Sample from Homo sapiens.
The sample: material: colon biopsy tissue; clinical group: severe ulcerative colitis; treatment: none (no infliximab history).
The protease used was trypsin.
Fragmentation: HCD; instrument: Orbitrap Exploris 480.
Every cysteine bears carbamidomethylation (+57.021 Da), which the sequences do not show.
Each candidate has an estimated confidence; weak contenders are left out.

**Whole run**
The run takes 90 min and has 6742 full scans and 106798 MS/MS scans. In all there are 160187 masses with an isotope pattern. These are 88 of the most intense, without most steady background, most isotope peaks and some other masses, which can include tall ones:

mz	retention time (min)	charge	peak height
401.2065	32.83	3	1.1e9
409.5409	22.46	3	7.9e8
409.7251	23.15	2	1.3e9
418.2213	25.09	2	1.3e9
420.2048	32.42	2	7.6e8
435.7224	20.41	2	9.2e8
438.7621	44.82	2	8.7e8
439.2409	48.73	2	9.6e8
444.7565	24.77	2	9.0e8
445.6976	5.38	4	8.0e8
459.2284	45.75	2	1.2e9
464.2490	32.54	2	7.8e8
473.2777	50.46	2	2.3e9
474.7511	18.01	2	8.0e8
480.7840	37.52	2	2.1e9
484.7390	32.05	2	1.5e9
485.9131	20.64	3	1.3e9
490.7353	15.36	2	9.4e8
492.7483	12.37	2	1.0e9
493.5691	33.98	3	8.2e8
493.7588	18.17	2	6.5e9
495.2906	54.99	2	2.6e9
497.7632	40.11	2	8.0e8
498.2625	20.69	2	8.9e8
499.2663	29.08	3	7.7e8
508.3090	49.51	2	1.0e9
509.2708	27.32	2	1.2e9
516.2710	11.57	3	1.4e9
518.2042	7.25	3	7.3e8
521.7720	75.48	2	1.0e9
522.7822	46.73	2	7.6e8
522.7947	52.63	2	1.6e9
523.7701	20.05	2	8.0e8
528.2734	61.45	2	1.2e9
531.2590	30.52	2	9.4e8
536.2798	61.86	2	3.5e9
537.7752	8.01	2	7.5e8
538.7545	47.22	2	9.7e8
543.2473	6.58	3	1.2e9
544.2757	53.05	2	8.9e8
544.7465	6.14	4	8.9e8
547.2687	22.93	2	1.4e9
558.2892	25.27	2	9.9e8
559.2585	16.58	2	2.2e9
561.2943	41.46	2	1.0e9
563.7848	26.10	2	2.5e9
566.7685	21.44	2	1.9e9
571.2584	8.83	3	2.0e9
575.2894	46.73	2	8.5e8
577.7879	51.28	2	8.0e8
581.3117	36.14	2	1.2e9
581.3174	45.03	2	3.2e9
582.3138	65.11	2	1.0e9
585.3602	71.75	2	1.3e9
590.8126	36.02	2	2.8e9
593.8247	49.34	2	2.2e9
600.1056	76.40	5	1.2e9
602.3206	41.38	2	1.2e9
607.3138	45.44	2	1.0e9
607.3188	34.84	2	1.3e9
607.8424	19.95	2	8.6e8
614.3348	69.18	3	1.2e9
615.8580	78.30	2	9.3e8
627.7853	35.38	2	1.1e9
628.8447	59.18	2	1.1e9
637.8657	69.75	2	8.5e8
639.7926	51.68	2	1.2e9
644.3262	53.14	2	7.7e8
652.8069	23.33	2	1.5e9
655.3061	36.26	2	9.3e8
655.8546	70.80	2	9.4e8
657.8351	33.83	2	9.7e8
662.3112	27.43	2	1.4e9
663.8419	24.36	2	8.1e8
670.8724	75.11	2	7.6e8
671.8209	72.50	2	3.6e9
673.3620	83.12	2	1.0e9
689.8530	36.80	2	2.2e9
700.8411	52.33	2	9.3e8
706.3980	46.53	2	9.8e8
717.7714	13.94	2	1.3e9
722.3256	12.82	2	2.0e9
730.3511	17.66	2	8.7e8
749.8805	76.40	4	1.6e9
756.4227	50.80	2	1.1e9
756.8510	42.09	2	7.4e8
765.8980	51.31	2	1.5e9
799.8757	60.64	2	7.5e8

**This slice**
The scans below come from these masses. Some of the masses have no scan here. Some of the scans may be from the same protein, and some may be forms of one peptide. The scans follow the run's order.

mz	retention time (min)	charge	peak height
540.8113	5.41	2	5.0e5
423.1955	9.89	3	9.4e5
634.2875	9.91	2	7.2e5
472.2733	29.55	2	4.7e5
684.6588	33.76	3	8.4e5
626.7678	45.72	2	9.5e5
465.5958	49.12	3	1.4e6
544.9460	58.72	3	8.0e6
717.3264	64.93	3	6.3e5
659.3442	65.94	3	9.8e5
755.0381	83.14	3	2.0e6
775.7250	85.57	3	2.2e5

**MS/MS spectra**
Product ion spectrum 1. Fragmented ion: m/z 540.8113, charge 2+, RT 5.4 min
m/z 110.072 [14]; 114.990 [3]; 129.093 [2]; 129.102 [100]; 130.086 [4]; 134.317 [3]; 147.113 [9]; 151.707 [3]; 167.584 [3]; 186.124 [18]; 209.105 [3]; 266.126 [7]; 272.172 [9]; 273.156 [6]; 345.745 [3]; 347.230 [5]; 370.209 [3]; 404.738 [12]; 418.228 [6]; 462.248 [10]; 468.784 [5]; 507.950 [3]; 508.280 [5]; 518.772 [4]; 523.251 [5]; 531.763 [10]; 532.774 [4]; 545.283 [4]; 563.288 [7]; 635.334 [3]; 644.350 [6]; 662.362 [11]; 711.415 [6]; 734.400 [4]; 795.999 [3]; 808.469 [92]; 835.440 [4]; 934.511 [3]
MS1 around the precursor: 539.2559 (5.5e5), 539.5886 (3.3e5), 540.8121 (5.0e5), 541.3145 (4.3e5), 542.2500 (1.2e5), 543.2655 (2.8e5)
Best hit: GKSPAHLKDK
Certainty: 0.90
Ion assignments:
m/z 110.072 [14] imm H; 114.990 [3] ?; 129.093 [2] ?; 129.102 [100] y1-H2O+; 130.086 [4] y1-NH3+; 134.317 [3] ?; 147.113 [9] y1+; 151.707 [3] ?; 167.584 [3] ?; 186.124 [18] b2+; 209.105 [3] internal AH; 266.126 [7] ?; 272.172 [9] ?; 273.156 [6] b3+; 345.745 [3] ?; 347.230 [5] ?; 370.209 [3] b4+; 404.738 [12] y7++; 418.228 [6] ?; 462.248 [10] ?; 468.784 [5] ?; 507.950 [3] ?; 508.280 [5] ?; 518.772 [4] ?; 523.251 [5] ?; 531.763 [10] ?; 532.774 [4] ?; 545.283 [4] ?; 563.288 [7] ?; 635.334 [3] ?; 644.350 [6] ?; 662.362 [11] internal PAHLKD; 711.415 [6] y6+; 734.400 [4] ?; 795.999 [3] ?; 808.469 [92] y7+; 835.440 [4] ?; 934.511 [3] b9+

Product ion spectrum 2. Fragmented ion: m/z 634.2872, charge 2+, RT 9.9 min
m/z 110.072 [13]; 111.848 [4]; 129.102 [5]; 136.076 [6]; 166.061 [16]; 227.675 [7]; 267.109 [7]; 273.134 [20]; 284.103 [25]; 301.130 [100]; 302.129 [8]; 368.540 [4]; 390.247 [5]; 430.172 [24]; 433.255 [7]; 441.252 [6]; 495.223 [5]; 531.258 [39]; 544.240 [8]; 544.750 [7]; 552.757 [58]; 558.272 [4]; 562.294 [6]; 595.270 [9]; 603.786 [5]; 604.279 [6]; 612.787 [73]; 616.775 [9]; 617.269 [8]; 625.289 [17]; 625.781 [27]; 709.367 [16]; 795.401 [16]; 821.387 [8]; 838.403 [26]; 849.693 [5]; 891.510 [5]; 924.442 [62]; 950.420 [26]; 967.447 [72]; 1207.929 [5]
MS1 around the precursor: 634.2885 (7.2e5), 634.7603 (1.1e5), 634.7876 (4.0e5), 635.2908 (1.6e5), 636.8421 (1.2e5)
Best hit: YHEEFEK[Carbamyl]SR
Certainty: 0.85
Ion assignments:
m/z 110.072 [13] imm H; 111.848 [4] ?; 129.102 [5] ?; 136.076 [6] imm Y; 166.061 [16] ?; 227.675 [7] ?; 267.109 [7] internal HE; 273.134 [20] a2+; 284.103 [25] ?; 301.130 [100] b2+; 302.129 [8] ?; 368.540 [4] ?; 390.247 [5] ?; 430.172 [24] b3+; 433.255 [7] y3+; 441.252 [6] ?; 495.223 [5] ?; 531.258 [39] ?; 544.240 [8] y8-NH3++; 544.750 [7] ?; 552.757 [58] y8++; 558.272 [4] ?; 562.294 [6] y4+; 595.270 [9] ?; 603.786 [5] ?; 604.279 [6] ?; 612.787 [73] ?; 616.775 [9] ?; 617.269 [8] ?; 625.289 [17] parent-H2O++; 625.781 [27] parent-NH3++; 709.367 [16] y5+; 795.401 [16] ?; 821.387 [8] ?; 838.403 [26] y6+; 849.693 [5] ?; 891.510 [5] ?; 924.442 [62] ?; 950.420 [26] y7-NH3+; 967.447 [72] y7+; 1207.929 [5] ?

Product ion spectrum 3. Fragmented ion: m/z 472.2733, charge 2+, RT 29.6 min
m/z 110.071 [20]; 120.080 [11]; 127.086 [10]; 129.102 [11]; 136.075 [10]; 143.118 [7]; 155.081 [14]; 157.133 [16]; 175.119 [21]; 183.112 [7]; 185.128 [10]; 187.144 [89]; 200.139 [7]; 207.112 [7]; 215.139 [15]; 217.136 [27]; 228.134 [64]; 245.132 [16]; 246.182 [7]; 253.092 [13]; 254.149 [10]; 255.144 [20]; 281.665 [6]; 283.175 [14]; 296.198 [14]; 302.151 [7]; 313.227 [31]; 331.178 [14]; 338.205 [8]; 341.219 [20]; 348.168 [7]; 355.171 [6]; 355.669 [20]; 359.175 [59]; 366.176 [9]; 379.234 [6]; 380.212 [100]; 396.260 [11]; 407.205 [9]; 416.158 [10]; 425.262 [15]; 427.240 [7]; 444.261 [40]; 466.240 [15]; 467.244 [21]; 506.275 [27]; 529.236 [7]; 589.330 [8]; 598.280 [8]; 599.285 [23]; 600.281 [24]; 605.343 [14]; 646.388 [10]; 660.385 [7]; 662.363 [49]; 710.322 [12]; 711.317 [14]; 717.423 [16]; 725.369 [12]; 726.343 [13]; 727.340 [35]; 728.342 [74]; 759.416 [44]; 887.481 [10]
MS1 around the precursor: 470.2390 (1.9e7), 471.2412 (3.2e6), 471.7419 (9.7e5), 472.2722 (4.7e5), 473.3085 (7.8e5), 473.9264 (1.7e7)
Best hit: IAPGVVTMR
Certainty: 0.99
Ion assignments:
m/z 110.071 [20] ?; 120.080 [11] ?; 127.086 [10] ?; 129.102 [11] ?; 136.075 [10] ?; 143.118 [7] ?; 155.081 [14] ?; 157.133 [16] a2+; 175.119 [21] y1+; 183.112 [7] ?; 185.128 [10] b2+; 187.144 [89] ?; 200.139 [7] ?; 207.112 [7] ?; 215.139 [15] ?; 217.136 [27] ?; 228.134 [64] ?; 245.132 [16] ?; 246.182 [7] ?; 253.092 [13] ?; 254.149 [10] internal PGV; 255.144 [20] ?; 281.665 [6] ?; 283.175 [14] ?; 296.198 [14] ?; 302.151 [7] ?; 313.227 [31] ?; 331.178 [14] ?; 338.205 [8] ?; 341.219 [20] ?; 348.168 [7] ?; 355.171 [6] ?; 355.669 [20] ?; 359.175 [59] ?; 366.176 [9] ?; 379.234 [6] ?; 380.212 [100] y7++; 396.260 [11] ?; 407.205 [9] y3+; 416.158 [10] ?; 425.262 [15] ?; 427.240 [7] ?; 444.261 [40] ?; 466.240 [15] ?; 467.244 [21] ?; 506.275 [27] y4+; 529.236 [7] ?; 589.330 [8] ?; 598.280 [8] ?; 599.285 [23] ?; 600.281 [24] ?; 605.343 [14] y5+; 646.388 [10] ?; 660.385 [7] ?; 662.363 [49] y6+; 710.322 [12] ?; 711.317 [14] ?; 717.423 [16] ?; 725.369 [12] ?; 726.343 [13] ?; 727.340 [35] ?; 728.342 [74] ?; 759.416 [44] y7+; 887.481 [10] ?

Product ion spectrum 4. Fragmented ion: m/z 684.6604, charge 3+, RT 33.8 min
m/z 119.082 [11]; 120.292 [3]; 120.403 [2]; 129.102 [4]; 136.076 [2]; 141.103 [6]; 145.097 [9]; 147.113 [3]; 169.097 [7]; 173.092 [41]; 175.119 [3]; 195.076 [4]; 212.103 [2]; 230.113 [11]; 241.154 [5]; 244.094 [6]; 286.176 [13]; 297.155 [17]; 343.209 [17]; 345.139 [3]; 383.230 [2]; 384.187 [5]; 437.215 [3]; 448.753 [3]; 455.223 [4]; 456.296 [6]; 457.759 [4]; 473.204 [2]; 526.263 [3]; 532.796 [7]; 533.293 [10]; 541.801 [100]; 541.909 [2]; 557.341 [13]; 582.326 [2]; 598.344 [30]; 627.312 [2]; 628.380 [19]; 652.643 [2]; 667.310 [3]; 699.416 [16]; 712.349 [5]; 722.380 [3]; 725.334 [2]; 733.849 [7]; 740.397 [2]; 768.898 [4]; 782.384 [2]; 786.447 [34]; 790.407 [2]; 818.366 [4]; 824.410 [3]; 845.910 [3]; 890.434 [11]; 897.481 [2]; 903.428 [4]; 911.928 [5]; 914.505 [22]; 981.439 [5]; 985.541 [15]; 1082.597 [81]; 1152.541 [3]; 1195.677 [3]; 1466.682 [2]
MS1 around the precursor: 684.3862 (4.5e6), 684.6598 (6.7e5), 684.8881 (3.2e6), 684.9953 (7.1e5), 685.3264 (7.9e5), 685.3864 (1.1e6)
Best hit: TQDQISNIK[Carbamyl]YHEEFEK
Certainty: 0.40
Ion assignments:
m/z 119.082 [11] ?; 120.292 [3] ?; 120.403 [2] ?; 129.102 [4] y1-H2O+; 136.076 [2] imm Y; 141.103 [6] ?; 145.097 [9] ?; 147.113 [3] y1+; 169.097 [7] ?; 173.092 [41] ?; 175.119 [3] ?; 195.076 [4] ?; 212.103 [2] b2-H2O+; 230.113 [11] b2+; 241.154 [5] ?; 244.094 [6] ?; 286.176 [13] ?; 297.155 [17] ?; 343.209 [17] ?; 345.139 [3] b3+; 383.230 [2] ?; 384.187 [5] ?; 437.215 [3] ?; 448.753 [3] ?; 455.223 [4] ?; 456.296 [6] ?; 457.759 [4] ?; 473.204 [2] b4+; 526.263 [3] ?; 532.796 [7] ?; 533.293 [10] ?; 541.801 [100] ?; 541.909 [2] ?; 557.341 [13] ?; 582.326 [2] ?; 598.344 [30] ?; 627.312 [2] ?; 628.380 [19] ?; 652.643 [2] ?; 667.310 [3] ?; 699.416 [16] ?; 712.349 [5] ?; 722.380 [3] ?; 725.334 [2] y11-NH3++; 733.849 [7] y11++; 740.397 [2] ?; 768.898 [4] ?; 782.384 [2] ?; 786.447 [34] ?; 790.407 [2] y12++; 818.366 [4] y6+; 824.410 [3] ?; 845.910 [3] y13-NH3++; 890.434 [11] ?; 897.481 [2] ?; 903.428 [4] y14-NH3++; 911.928 [5] y14++; 914.505 [22] ?; 981.439 [5] y7+; 985.541 [15] ?; 1082.597 [81] ?; 1152.541 [3] y8+; 1195.677 [3] ?; 1466.682 [2] y11+

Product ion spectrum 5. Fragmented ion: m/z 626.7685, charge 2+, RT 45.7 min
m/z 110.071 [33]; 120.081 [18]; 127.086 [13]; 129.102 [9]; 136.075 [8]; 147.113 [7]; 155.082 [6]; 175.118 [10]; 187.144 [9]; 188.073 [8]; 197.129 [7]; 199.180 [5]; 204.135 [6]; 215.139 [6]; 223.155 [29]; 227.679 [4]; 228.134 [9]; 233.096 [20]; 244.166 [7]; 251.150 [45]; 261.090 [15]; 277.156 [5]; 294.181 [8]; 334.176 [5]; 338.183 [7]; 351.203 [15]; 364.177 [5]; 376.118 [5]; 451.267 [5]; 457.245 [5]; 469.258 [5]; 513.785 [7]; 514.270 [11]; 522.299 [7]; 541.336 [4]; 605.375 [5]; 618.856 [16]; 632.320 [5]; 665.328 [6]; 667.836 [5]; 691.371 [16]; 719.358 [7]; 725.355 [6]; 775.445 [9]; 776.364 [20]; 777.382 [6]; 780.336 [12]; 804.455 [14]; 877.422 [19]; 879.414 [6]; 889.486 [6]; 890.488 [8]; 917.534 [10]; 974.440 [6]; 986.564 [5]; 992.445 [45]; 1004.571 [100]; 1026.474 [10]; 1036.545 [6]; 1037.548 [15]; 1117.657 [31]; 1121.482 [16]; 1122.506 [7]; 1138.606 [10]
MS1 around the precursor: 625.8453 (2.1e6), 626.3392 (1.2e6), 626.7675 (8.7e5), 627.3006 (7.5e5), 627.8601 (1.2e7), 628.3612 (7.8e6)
Best hit: MEDTGSYFFR
Certainty: 0.99
Ion assignments:
m/z 110.071 [33] ?; 120.081 [18] imm F; 127.086 [13] ?; 129.102 [9] ?; 136.075 [8] imm Y; 147.113 [7] ?; 155.082 [6] ?; 175.118 [10] y1+; 187.144 [9] ?; 188.073 [8] ?; 197.129 [7] ?; 199.180 [5] ?; 204.135 [6] ?; 215.139 [6] ?; 223.155 [29] ?; 227.679 [4] ?; 228.134 [9] ?; 233.096 [20] a2+; 244.166 [7] ?; 251.150 [45] ?; 261.090 [15] b2+; 277.156 [5] ?; 294.181 [8] ?; 334.176 [5] ?; 338.183 [7] ?; 351.203 [15] ?; 364.177 [5] ?; 376.118 [5] b3+; 451.267 [5] ?; 457.245 [5] ?; 469.258 [5] y3+; 513.785 [7] ?; 514.270 [11] ?; 522.299 [7] ?; 541.336 [4] ?; 605.375 [5] ?; 618.856 [16] ?; 632.320 [5] y4+; 665.328 [6] ?; 667.836 [5] ?; 691.371 [16] ?; 719.358 [7] y5+; 725.355 [6] ?; 775.445 [9] ?; 776.364 [20] y6+; 777.382 [6] ?; 780.336 [12] ?; 804.455 [14] ?; 877.422 [19] y7+; 879.414 [6] ?; 889.486 [6] ?; 890.488 [8] ?; 917.534 [10] ?; 974.440 [6] y8-H2O+; 986.564 [5] ?; 992.445 [45] y8+; 1004.571 [100] ?; 1026.474 [10] ?; 1036.545 [6] ?; 1037.548 [15] ?; 1117.657 [31] ?; 1121.482 [16] y9+; 1122.506 [7] ?; 1138.606 [10] ?

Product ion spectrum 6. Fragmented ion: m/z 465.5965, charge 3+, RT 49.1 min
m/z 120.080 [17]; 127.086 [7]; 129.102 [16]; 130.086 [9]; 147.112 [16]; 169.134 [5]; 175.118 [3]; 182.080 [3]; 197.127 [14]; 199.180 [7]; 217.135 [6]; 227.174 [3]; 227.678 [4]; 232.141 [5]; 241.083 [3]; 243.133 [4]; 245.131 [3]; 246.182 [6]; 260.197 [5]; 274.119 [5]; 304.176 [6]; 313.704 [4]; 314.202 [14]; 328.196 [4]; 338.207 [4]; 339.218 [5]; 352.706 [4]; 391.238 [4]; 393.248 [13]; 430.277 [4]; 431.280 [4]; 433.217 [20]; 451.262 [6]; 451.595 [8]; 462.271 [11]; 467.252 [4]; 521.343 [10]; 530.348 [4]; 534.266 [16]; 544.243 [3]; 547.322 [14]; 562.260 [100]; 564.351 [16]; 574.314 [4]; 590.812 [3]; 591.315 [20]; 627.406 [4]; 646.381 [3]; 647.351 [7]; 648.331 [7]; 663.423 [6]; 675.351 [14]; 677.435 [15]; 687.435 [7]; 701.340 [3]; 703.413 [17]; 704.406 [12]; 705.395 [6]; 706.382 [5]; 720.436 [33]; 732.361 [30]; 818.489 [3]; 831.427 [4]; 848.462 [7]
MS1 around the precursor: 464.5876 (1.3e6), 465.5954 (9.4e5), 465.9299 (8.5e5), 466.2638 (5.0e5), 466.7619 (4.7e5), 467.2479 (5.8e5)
Best hit: RFEELGVK[Carbamyl]FVK
Certainty: 0.90
Ion assignments:
m/z 120.080 [17] imm F; 127.086 [7] ?; 129.102 [16] y1-H2O+; 130.086 [9] y1-NH3+; 147.112 [16] y1+; 169.134 [5] ?; 175.118 [3] ?; 182.080 [3] ?; 197.127 [14] y3++; 199.180 [7] ?; 217.135 [6] ?; 227.174 [3] ?; 227.678 [4] ?; 232.141 [5] ?; 241.083 [3] ?; 243.133 [4] internal EL; 245.131 [3] ?; 246.182 [6] y2+; 260.197 [5] ?; 274.119 [5] ?; 304.176 [6] b2+; 313.704 [4] ?; 314.202 [14] ?; 328.196 [4] internal GVK[Carbamyl]; 338.207 [4] ?; 339.218 [5] ?; 352.706 [4] ?; 391.238 [4] ?; 393.248 [13] y3+; 430.277 [4] ?; 431.280 [4] ?; 433.217 [20] b3+; 451.262 [6] ?; 451.595 [8] ?; 462.271 [11] ?; 467.252 [4] ?; 521.343 [10] ?; 530.348 [4] ?; 534.266 [16] a4+; 544.243 [3] b4-H2O+; 547.322 [14] y4-NH3+; 562.260 [100] b4+; 564.351 [16] y4+; 574.314 [4] ?; 590.812 [3] ?; 591.315 [20] ?; 627.406 [4] ?; 646.381 [3] y5-NH3+; 647.351 [7] a5+; 648.331 [7] ?; 663.423 [6] y5+; 675.351 [14] b5+; 677.435 [15] ?; 687.435 [7] ?; 701.340 [3] ?; 703.413 [17] y6-NH3+; 704.406 [12] ?; 705.395 [6] ?; 706.382 [5] ?; 720.436 [33] y6+; 732.361 [30] b6+; 818.489 [3] ?; 831.427 [4] b7+; 848.462 [7] ?

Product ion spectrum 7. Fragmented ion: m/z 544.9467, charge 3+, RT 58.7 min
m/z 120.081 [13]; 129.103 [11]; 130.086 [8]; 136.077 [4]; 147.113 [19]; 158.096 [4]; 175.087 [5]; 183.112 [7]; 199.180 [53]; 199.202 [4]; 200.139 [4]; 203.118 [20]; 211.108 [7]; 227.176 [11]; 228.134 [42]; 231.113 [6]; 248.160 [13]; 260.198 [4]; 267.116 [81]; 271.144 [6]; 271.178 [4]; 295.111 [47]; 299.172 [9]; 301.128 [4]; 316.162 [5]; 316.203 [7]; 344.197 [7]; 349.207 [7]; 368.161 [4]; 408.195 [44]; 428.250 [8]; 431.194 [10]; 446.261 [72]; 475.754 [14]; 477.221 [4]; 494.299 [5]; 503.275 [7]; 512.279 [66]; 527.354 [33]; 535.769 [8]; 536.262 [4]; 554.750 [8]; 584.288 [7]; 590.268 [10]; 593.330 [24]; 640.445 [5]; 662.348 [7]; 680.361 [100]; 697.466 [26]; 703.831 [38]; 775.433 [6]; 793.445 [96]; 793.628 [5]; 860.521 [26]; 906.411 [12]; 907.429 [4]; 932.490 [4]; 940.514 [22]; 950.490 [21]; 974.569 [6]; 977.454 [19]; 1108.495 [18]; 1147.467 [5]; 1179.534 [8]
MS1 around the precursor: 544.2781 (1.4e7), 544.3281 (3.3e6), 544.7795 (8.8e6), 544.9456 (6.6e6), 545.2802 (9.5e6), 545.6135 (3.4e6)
Best hit: LIGGLAMACHDSFLK
Certainty: 0.99
Ion assignments:
m/z 120.081 [13] imm F; 129.103 [11] y1-H2O+; 130.086 [8] y1-NH3+; 136.077 [4] ?; 147.113 [19] y1+; 158.096 [4] ?; 175.087 [5] ?; 183.112 [7] ?; 199.180 [53] a2+; 199.202 [4] ?; 200.139 [4] ?; 203.118 [20] ?; 211.108 [7] ?; 227.176 [11] b2+; 228.134 [42] ?; 231.113 [6] ?; 248.160 [13] ?; 260.198 [4] y2+; 267.116 [81] ?; 271.144 [6] ?; 271.178 [4] ?; 295.111 [47] ?; 299.172 [9] ?; 301.128 [4] ?; 316.162 [5] ?; 316.203 [7] ?; 344.197 [7] ?; 349.207 [7] ?; 368.161 [4] ?; 408.195 [44] ?; 428.250 [8] ?; 431.194 [10] ?; 446.261 [72] ?; 475.754 [14] ?; 477.221 [4] ?; 494.299 [5] y4+; 503.275 [7] ?; 512.279 [66] ?; 527.354 [33] ?; 535.769 [8] ?; 536.262 [4] ?; 554.750 [8] y9++; 584.288 [7] ?; 590.268 [10] y10++; 593.330 [24] ?; 640.445 [5] ?; 662.348 [7] ?; 680.361 [100] ?; 697.466 [26] ?; 703.831 [38] y13++; 775.433 [6] ?; 793.445 [96] ?; 793.628 [5] ?; 860.521 [26] ?; 906.411 [12] y7+; 907.429 [4] ?; 932.490 [4] ?; 940.514 [22] ?; 950.490 [21] ?; 974.569 [6] ?; 977.454 [19] y8+; 1108.495 [18] y9+; 1147.467 [5] ?; 1179.534 [8] y10+

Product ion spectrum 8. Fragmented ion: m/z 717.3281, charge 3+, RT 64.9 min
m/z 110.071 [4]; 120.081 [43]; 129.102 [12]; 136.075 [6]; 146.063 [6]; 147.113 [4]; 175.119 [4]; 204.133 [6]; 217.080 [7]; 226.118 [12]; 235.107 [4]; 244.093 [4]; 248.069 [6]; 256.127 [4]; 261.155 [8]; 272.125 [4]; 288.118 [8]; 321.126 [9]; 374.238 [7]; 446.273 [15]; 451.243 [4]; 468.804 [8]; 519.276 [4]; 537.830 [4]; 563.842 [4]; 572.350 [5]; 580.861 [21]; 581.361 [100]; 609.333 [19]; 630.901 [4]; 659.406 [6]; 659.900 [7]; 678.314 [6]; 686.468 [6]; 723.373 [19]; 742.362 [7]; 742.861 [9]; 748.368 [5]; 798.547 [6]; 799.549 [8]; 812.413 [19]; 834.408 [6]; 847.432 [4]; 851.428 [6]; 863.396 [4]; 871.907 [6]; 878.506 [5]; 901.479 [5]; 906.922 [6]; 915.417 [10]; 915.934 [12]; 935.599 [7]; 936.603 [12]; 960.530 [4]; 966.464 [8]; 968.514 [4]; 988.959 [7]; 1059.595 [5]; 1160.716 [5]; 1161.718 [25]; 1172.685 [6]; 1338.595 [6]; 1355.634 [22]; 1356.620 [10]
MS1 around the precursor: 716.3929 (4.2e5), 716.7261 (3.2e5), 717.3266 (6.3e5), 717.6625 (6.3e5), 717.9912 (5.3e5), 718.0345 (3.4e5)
Best hit: [Acetyl]-MFSCVKPYEDQNYSALR
Certainty: 0.99
Ion assignments:
m/z 110.071 [4] ?; 120.081 [43] imm F; 129.102 [12] ?; 136.075 [6] imm Y; 146.063 [6] a1+; 147.113 [4] ?; 175.119 [4] y1+; 204.133 [6] ?; 217.080 [7] ?; 226.118 [12] ?; 235.107 [4] ?; 244.093 [4] ?; 248.069 [6] ?; 256.127 [4] ?; 261.155 [8] ?; 272.125 [4] ?; 288.118 [8] ?; 321.126 [9] b2+; 374.238 [7] ?; 446.273 [15] y4+; 451.243 [4] ?; 468.804 [8] ?; 519.276 [4] ?; 537.830 [4] ?; 563.842 [4] ?; 572.350 [5] ?; 580.861 [21] ?; 581.361 [100] ?; 609.333 [19] y5+; 630.901 [4] ?; 659.406 [6] ?; 659.900 [7] ?; 678.314 [6] y11++; 686.468 [6] ?; 723.373 [19] y6+; 742.362 [7] y12++; 742.861 [9] y12++ M+1; 748.368 [5] ?; 798.547 [6] ?; 799.549 [8] ?; 812.413 [19] ?; 834.408 [6] y7-NH3+; 847.432 [4] ?; 851.428 [6] y7+; 863.396 [4] y14-NH3++; 871.907 [6] y14++; 878.506 [5] ?; 901.479 [5] ?; 906.922 [6] y15-NH3++; 915.417 [10] y15++; 915.934 [12] ?; 935.599 [7] ?; 936.603 [12] ?; 960.530 [4] ?; 966.464 [8] y8+; 968.514 [4] ?; 988.959 [7] y16++; 1059.595 [5] ?; 1160.716 [5] ?; 1161.718 [25] ?; 1172.685 [6] ?; 1338.595 [6] y11-NH3+; 1355.634 [22] y11+; 1356.620 [10] ?

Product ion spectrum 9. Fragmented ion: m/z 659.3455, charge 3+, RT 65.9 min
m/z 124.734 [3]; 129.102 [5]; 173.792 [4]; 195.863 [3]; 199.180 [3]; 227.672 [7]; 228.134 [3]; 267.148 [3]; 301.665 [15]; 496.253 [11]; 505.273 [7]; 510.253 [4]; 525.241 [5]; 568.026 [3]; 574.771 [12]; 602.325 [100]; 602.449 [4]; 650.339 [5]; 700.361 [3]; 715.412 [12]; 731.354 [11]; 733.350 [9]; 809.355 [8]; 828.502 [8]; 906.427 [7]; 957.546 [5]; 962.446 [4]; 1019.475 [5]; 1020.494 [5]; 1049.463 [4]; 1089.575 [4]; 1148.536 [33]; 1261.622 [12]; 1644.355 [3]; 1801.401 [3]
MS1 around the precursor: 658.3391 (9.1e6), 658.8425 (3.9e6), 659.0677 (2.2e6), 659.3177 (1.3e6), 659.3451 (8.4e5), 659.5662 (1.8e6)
Best hit: VWSHPSDPLEILPSGVSR
Certainty: 0.90
Ion assignments:
m/z 124.734 [3] ?; 129.102 [5] ?; 173.792 [4] ?; 195.863 [3] ?; 199.180 [3] ?; 227.672 [7] ?; 228.134 [3] ?; 267.148 [3] ?; 301.665 [15] y6++; 496.253 [11] ?; 505.273 [7] y5+; 510.253 [4] b4+; 525.241 [5] ?; 568.026 [3] ?; 574.771 [12] b10++; 602.325 [100] y6+; 602.449 [4] ?; 650.339 [5] ?; 700.361 [3] ?; 715.412 [12] y7+; 731.354 [11] ?; 733.350 [9] ?; 809.355 [8] b7+; 828.502 [8] y8+; 906.427 [7] b8+; 957.546 [5] y9+; 962.446 [4] ?; 1019.475 [5] b9+; 1020.494 [5] ?; 1049.463 [4] ?; 1089.575 [4] ?; 1148.536 [33] b10+; 1261.622 [12] b11+; 1644.355 [3] ?; 1801.401 [3] ?

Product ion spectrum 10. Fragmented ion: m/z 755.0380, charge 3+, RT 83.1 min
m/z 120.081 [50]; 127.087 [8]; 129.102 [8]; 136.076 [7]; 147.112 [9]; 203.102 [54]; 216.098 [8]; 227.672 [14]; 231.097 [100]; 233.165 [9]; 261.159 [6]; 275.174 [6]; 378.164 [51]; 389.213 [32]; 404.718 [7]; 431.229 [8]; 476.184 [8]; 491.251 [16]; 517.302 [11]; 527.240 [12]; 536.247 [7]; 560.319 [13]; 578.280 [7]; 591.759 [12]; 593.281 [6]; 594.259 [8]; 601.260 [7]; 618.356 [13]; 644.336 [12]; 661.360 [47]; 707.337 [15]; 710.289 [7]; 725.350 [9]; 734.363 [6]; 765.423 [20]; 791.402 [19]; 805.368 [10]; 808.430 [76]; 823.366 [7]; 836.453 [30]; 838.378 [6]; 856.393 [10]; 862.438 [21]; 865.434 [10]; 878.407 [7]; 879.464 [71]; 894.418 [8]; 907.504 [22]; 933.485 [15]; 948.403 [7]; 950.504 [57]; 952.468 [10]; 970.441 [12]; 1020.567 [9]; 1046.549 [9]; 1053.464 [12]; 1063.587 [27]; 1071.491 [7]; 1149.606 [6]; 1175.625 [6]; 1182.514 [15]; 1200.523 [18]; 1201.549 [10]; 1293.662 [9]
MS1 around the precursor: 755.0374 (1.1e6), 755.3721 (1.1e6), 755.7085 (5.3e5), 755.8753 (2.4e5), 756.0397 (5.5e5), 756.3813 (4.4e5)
Best hit: TEFLSFMNTELAAFTK[Carbamyl]NQK
Certainty: 0.90
Ion assignments:
m/z 120.081 [50] imm F; 127.087 [8] ?; 129.102 [8] y1-H2O+; 136.076 [7] ?; 147.112 [9] y1+; 203.102 [54] a2+; 216.098 [8] internal NT; 227.672 [14] ?; 231.097 [100] b2+; 233.165 [9] internal FL-CO; 261.159 [6] internal FL; 275.174 [6] y2+; 378.164 [51] b3+; 389.213 [32] y3+; 404.718 [7] y6++; 431.229 [8] y7-H2O++; 476.184 [8] internal MNTE; 491.251 [16] b4+; 517.302 [11] ?; 527.240 [12] ?; 536.247 [7] ?; 560.319 [13] y4+; 578.280 [7] b5+; 591.759 [12] ?; 593.281 [6] ?; 594.259 [8] ?; 601.260 [7] ?; 618.356 [13] ?; 644.336 [12] y5-NH3+; 661.360 [47] y5+; 707.337 [15] b6-H2O+; 710.289 [7] ?; 725.350 [9] b6+; 734.363 [6] ?; 765.423 [20] ?; 791.402 [19] y6-NH3+; 805.368 [10] ?; 808.430 [76] y6+; 823.366 [7] ?; 836.453 [30] ?; 838.378 [6] b7-H2O+; 856.393 [10] b7+; 862.438 [21] y7-NH3+; 865.434 [10] ?; 878.407 [7] ?; 879.464 [71] y7+; 894.418 [8] ?; 907.504 [22] ?; 933.485 [15] y8-NH3+; 948.403 [7] ?; 950.504 [57] y8+; 952.468 [10] ?; 970.441 [12] b8+; 1020.567 [9] ?; 1046.549 [9] y9-NH3+; 1053.464 [12] b9-H2O+; 1063.587 [27] y9+; 1071.491 [7] b9+; 1149.606 [6] ?; 1175.625 [6] ?; 1182.514 [15] b10-H2O+; 1200.523 [18] b10+; 1201.549 [10] ?; 1293.662 [9] y11+

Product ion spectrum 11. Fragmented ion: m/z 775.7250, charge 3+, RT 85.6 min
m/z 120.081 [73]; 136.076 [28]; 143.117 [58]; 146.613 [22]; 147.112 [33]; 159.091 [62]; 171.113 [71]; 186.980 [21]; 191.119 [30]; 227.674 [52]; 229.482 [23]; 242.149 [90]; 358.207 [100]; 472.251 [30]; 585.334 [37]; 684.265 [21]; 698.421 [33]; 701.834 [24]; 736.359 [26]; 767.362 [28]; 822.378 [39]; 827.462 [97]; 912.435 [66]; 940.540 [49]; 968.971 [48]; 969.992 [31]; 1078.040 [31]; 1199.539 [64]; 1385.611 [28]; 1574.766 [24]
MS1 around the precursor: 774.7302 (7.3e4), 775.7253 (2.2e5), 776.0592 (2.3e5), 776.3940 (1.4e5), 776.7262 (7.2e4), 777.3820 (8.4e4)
Best hit: GLAFIQDPDGYWIEILNPNK, carrying a sodium ion in place of a proton (+21.982 Da) at an undetermined site
Certainty: 0.90
Ion assignments:
m/z 120.081 [73] imm F; 136.076 [28] imm Y; 143.117 [58] a2+; 146.613 [22] ?; 147.112 [33] y1+; 159.091 [62] imm W; 171.113 [71] b2+; 186.980 [21] ?; 191.119 [30] ?; 227.674 [52] ?; 229.482 [23] ?; 242.149 [90] b3+; 358.207 [100] y3+; 472.251 [30] y4+; 585.334 [37] y5+; 684.265 [21] ?; 698.421 [33] y6+; 701.834 [24] ?; 736.359 [26] ?; 767.362 [28] b7+; 822.378 [39] ?; 827.462 [97] y7+; 912.435 [66] y15++; 940.540 [49] y8+; 968.971 [48] y16++; 969.992 [31] ?; 1078.040 [31] y18++; 1199.539 [64] b11+; 1385.611 [28] b12+; 1574.766 [24] ?

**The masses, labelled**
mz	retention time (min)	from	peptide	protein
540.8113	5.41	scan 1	GKSPAHLKDK	ARHGEF18
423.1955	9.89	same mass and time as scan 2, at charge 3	YHEEFEK[Carbamyl]SR	LASP1
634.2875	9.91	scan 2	YHEEFEK[Carbamyl]SR	LASP1
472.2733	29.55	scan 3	IAPGVVTMR	VCPIP1
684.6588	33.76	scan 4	TQDQISNIK[Carbamyl]YHEEFEK (only a guess)	LASP1, if the peptide is right
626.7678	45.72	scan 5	MEDTGSYFFR	SIGLEC5 (or a close relative)
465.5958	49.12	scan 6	RFEELGVK[Carbamyl]FVK	GLO1
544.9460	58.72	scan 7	LIGGLAMACHDSFLK	S100A11
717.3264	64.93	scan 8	[Acetyl]-MFSCVKPYEDQNYSALR	CAPN5
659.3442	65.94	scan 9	VWSHPSDPLEILPSGVSR	LILRA6 (or a close relative)
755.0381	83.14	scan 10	TEFLSFMNTELAAFTK[Carbamyl]NQK	S100A11
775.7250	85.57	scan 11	GLAFIQDPDGYWIEILNPNK, carrying a sodium ion in place of a proton (+21.982 Da) at an undetermined site	GLO1

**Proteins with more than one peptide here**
- Scans 6 and 11: 2 peptides of Lactoylglutathione lyase (GLO1, Q04760). These scans cover residues 141-151 and 160-179 of its 184 residues.
- Scans 7 and 10: 2 peptides of Protein S100-A11 (S100A11, P31949). These scans cover residues 37-55 and 83-97 of its 105 residues.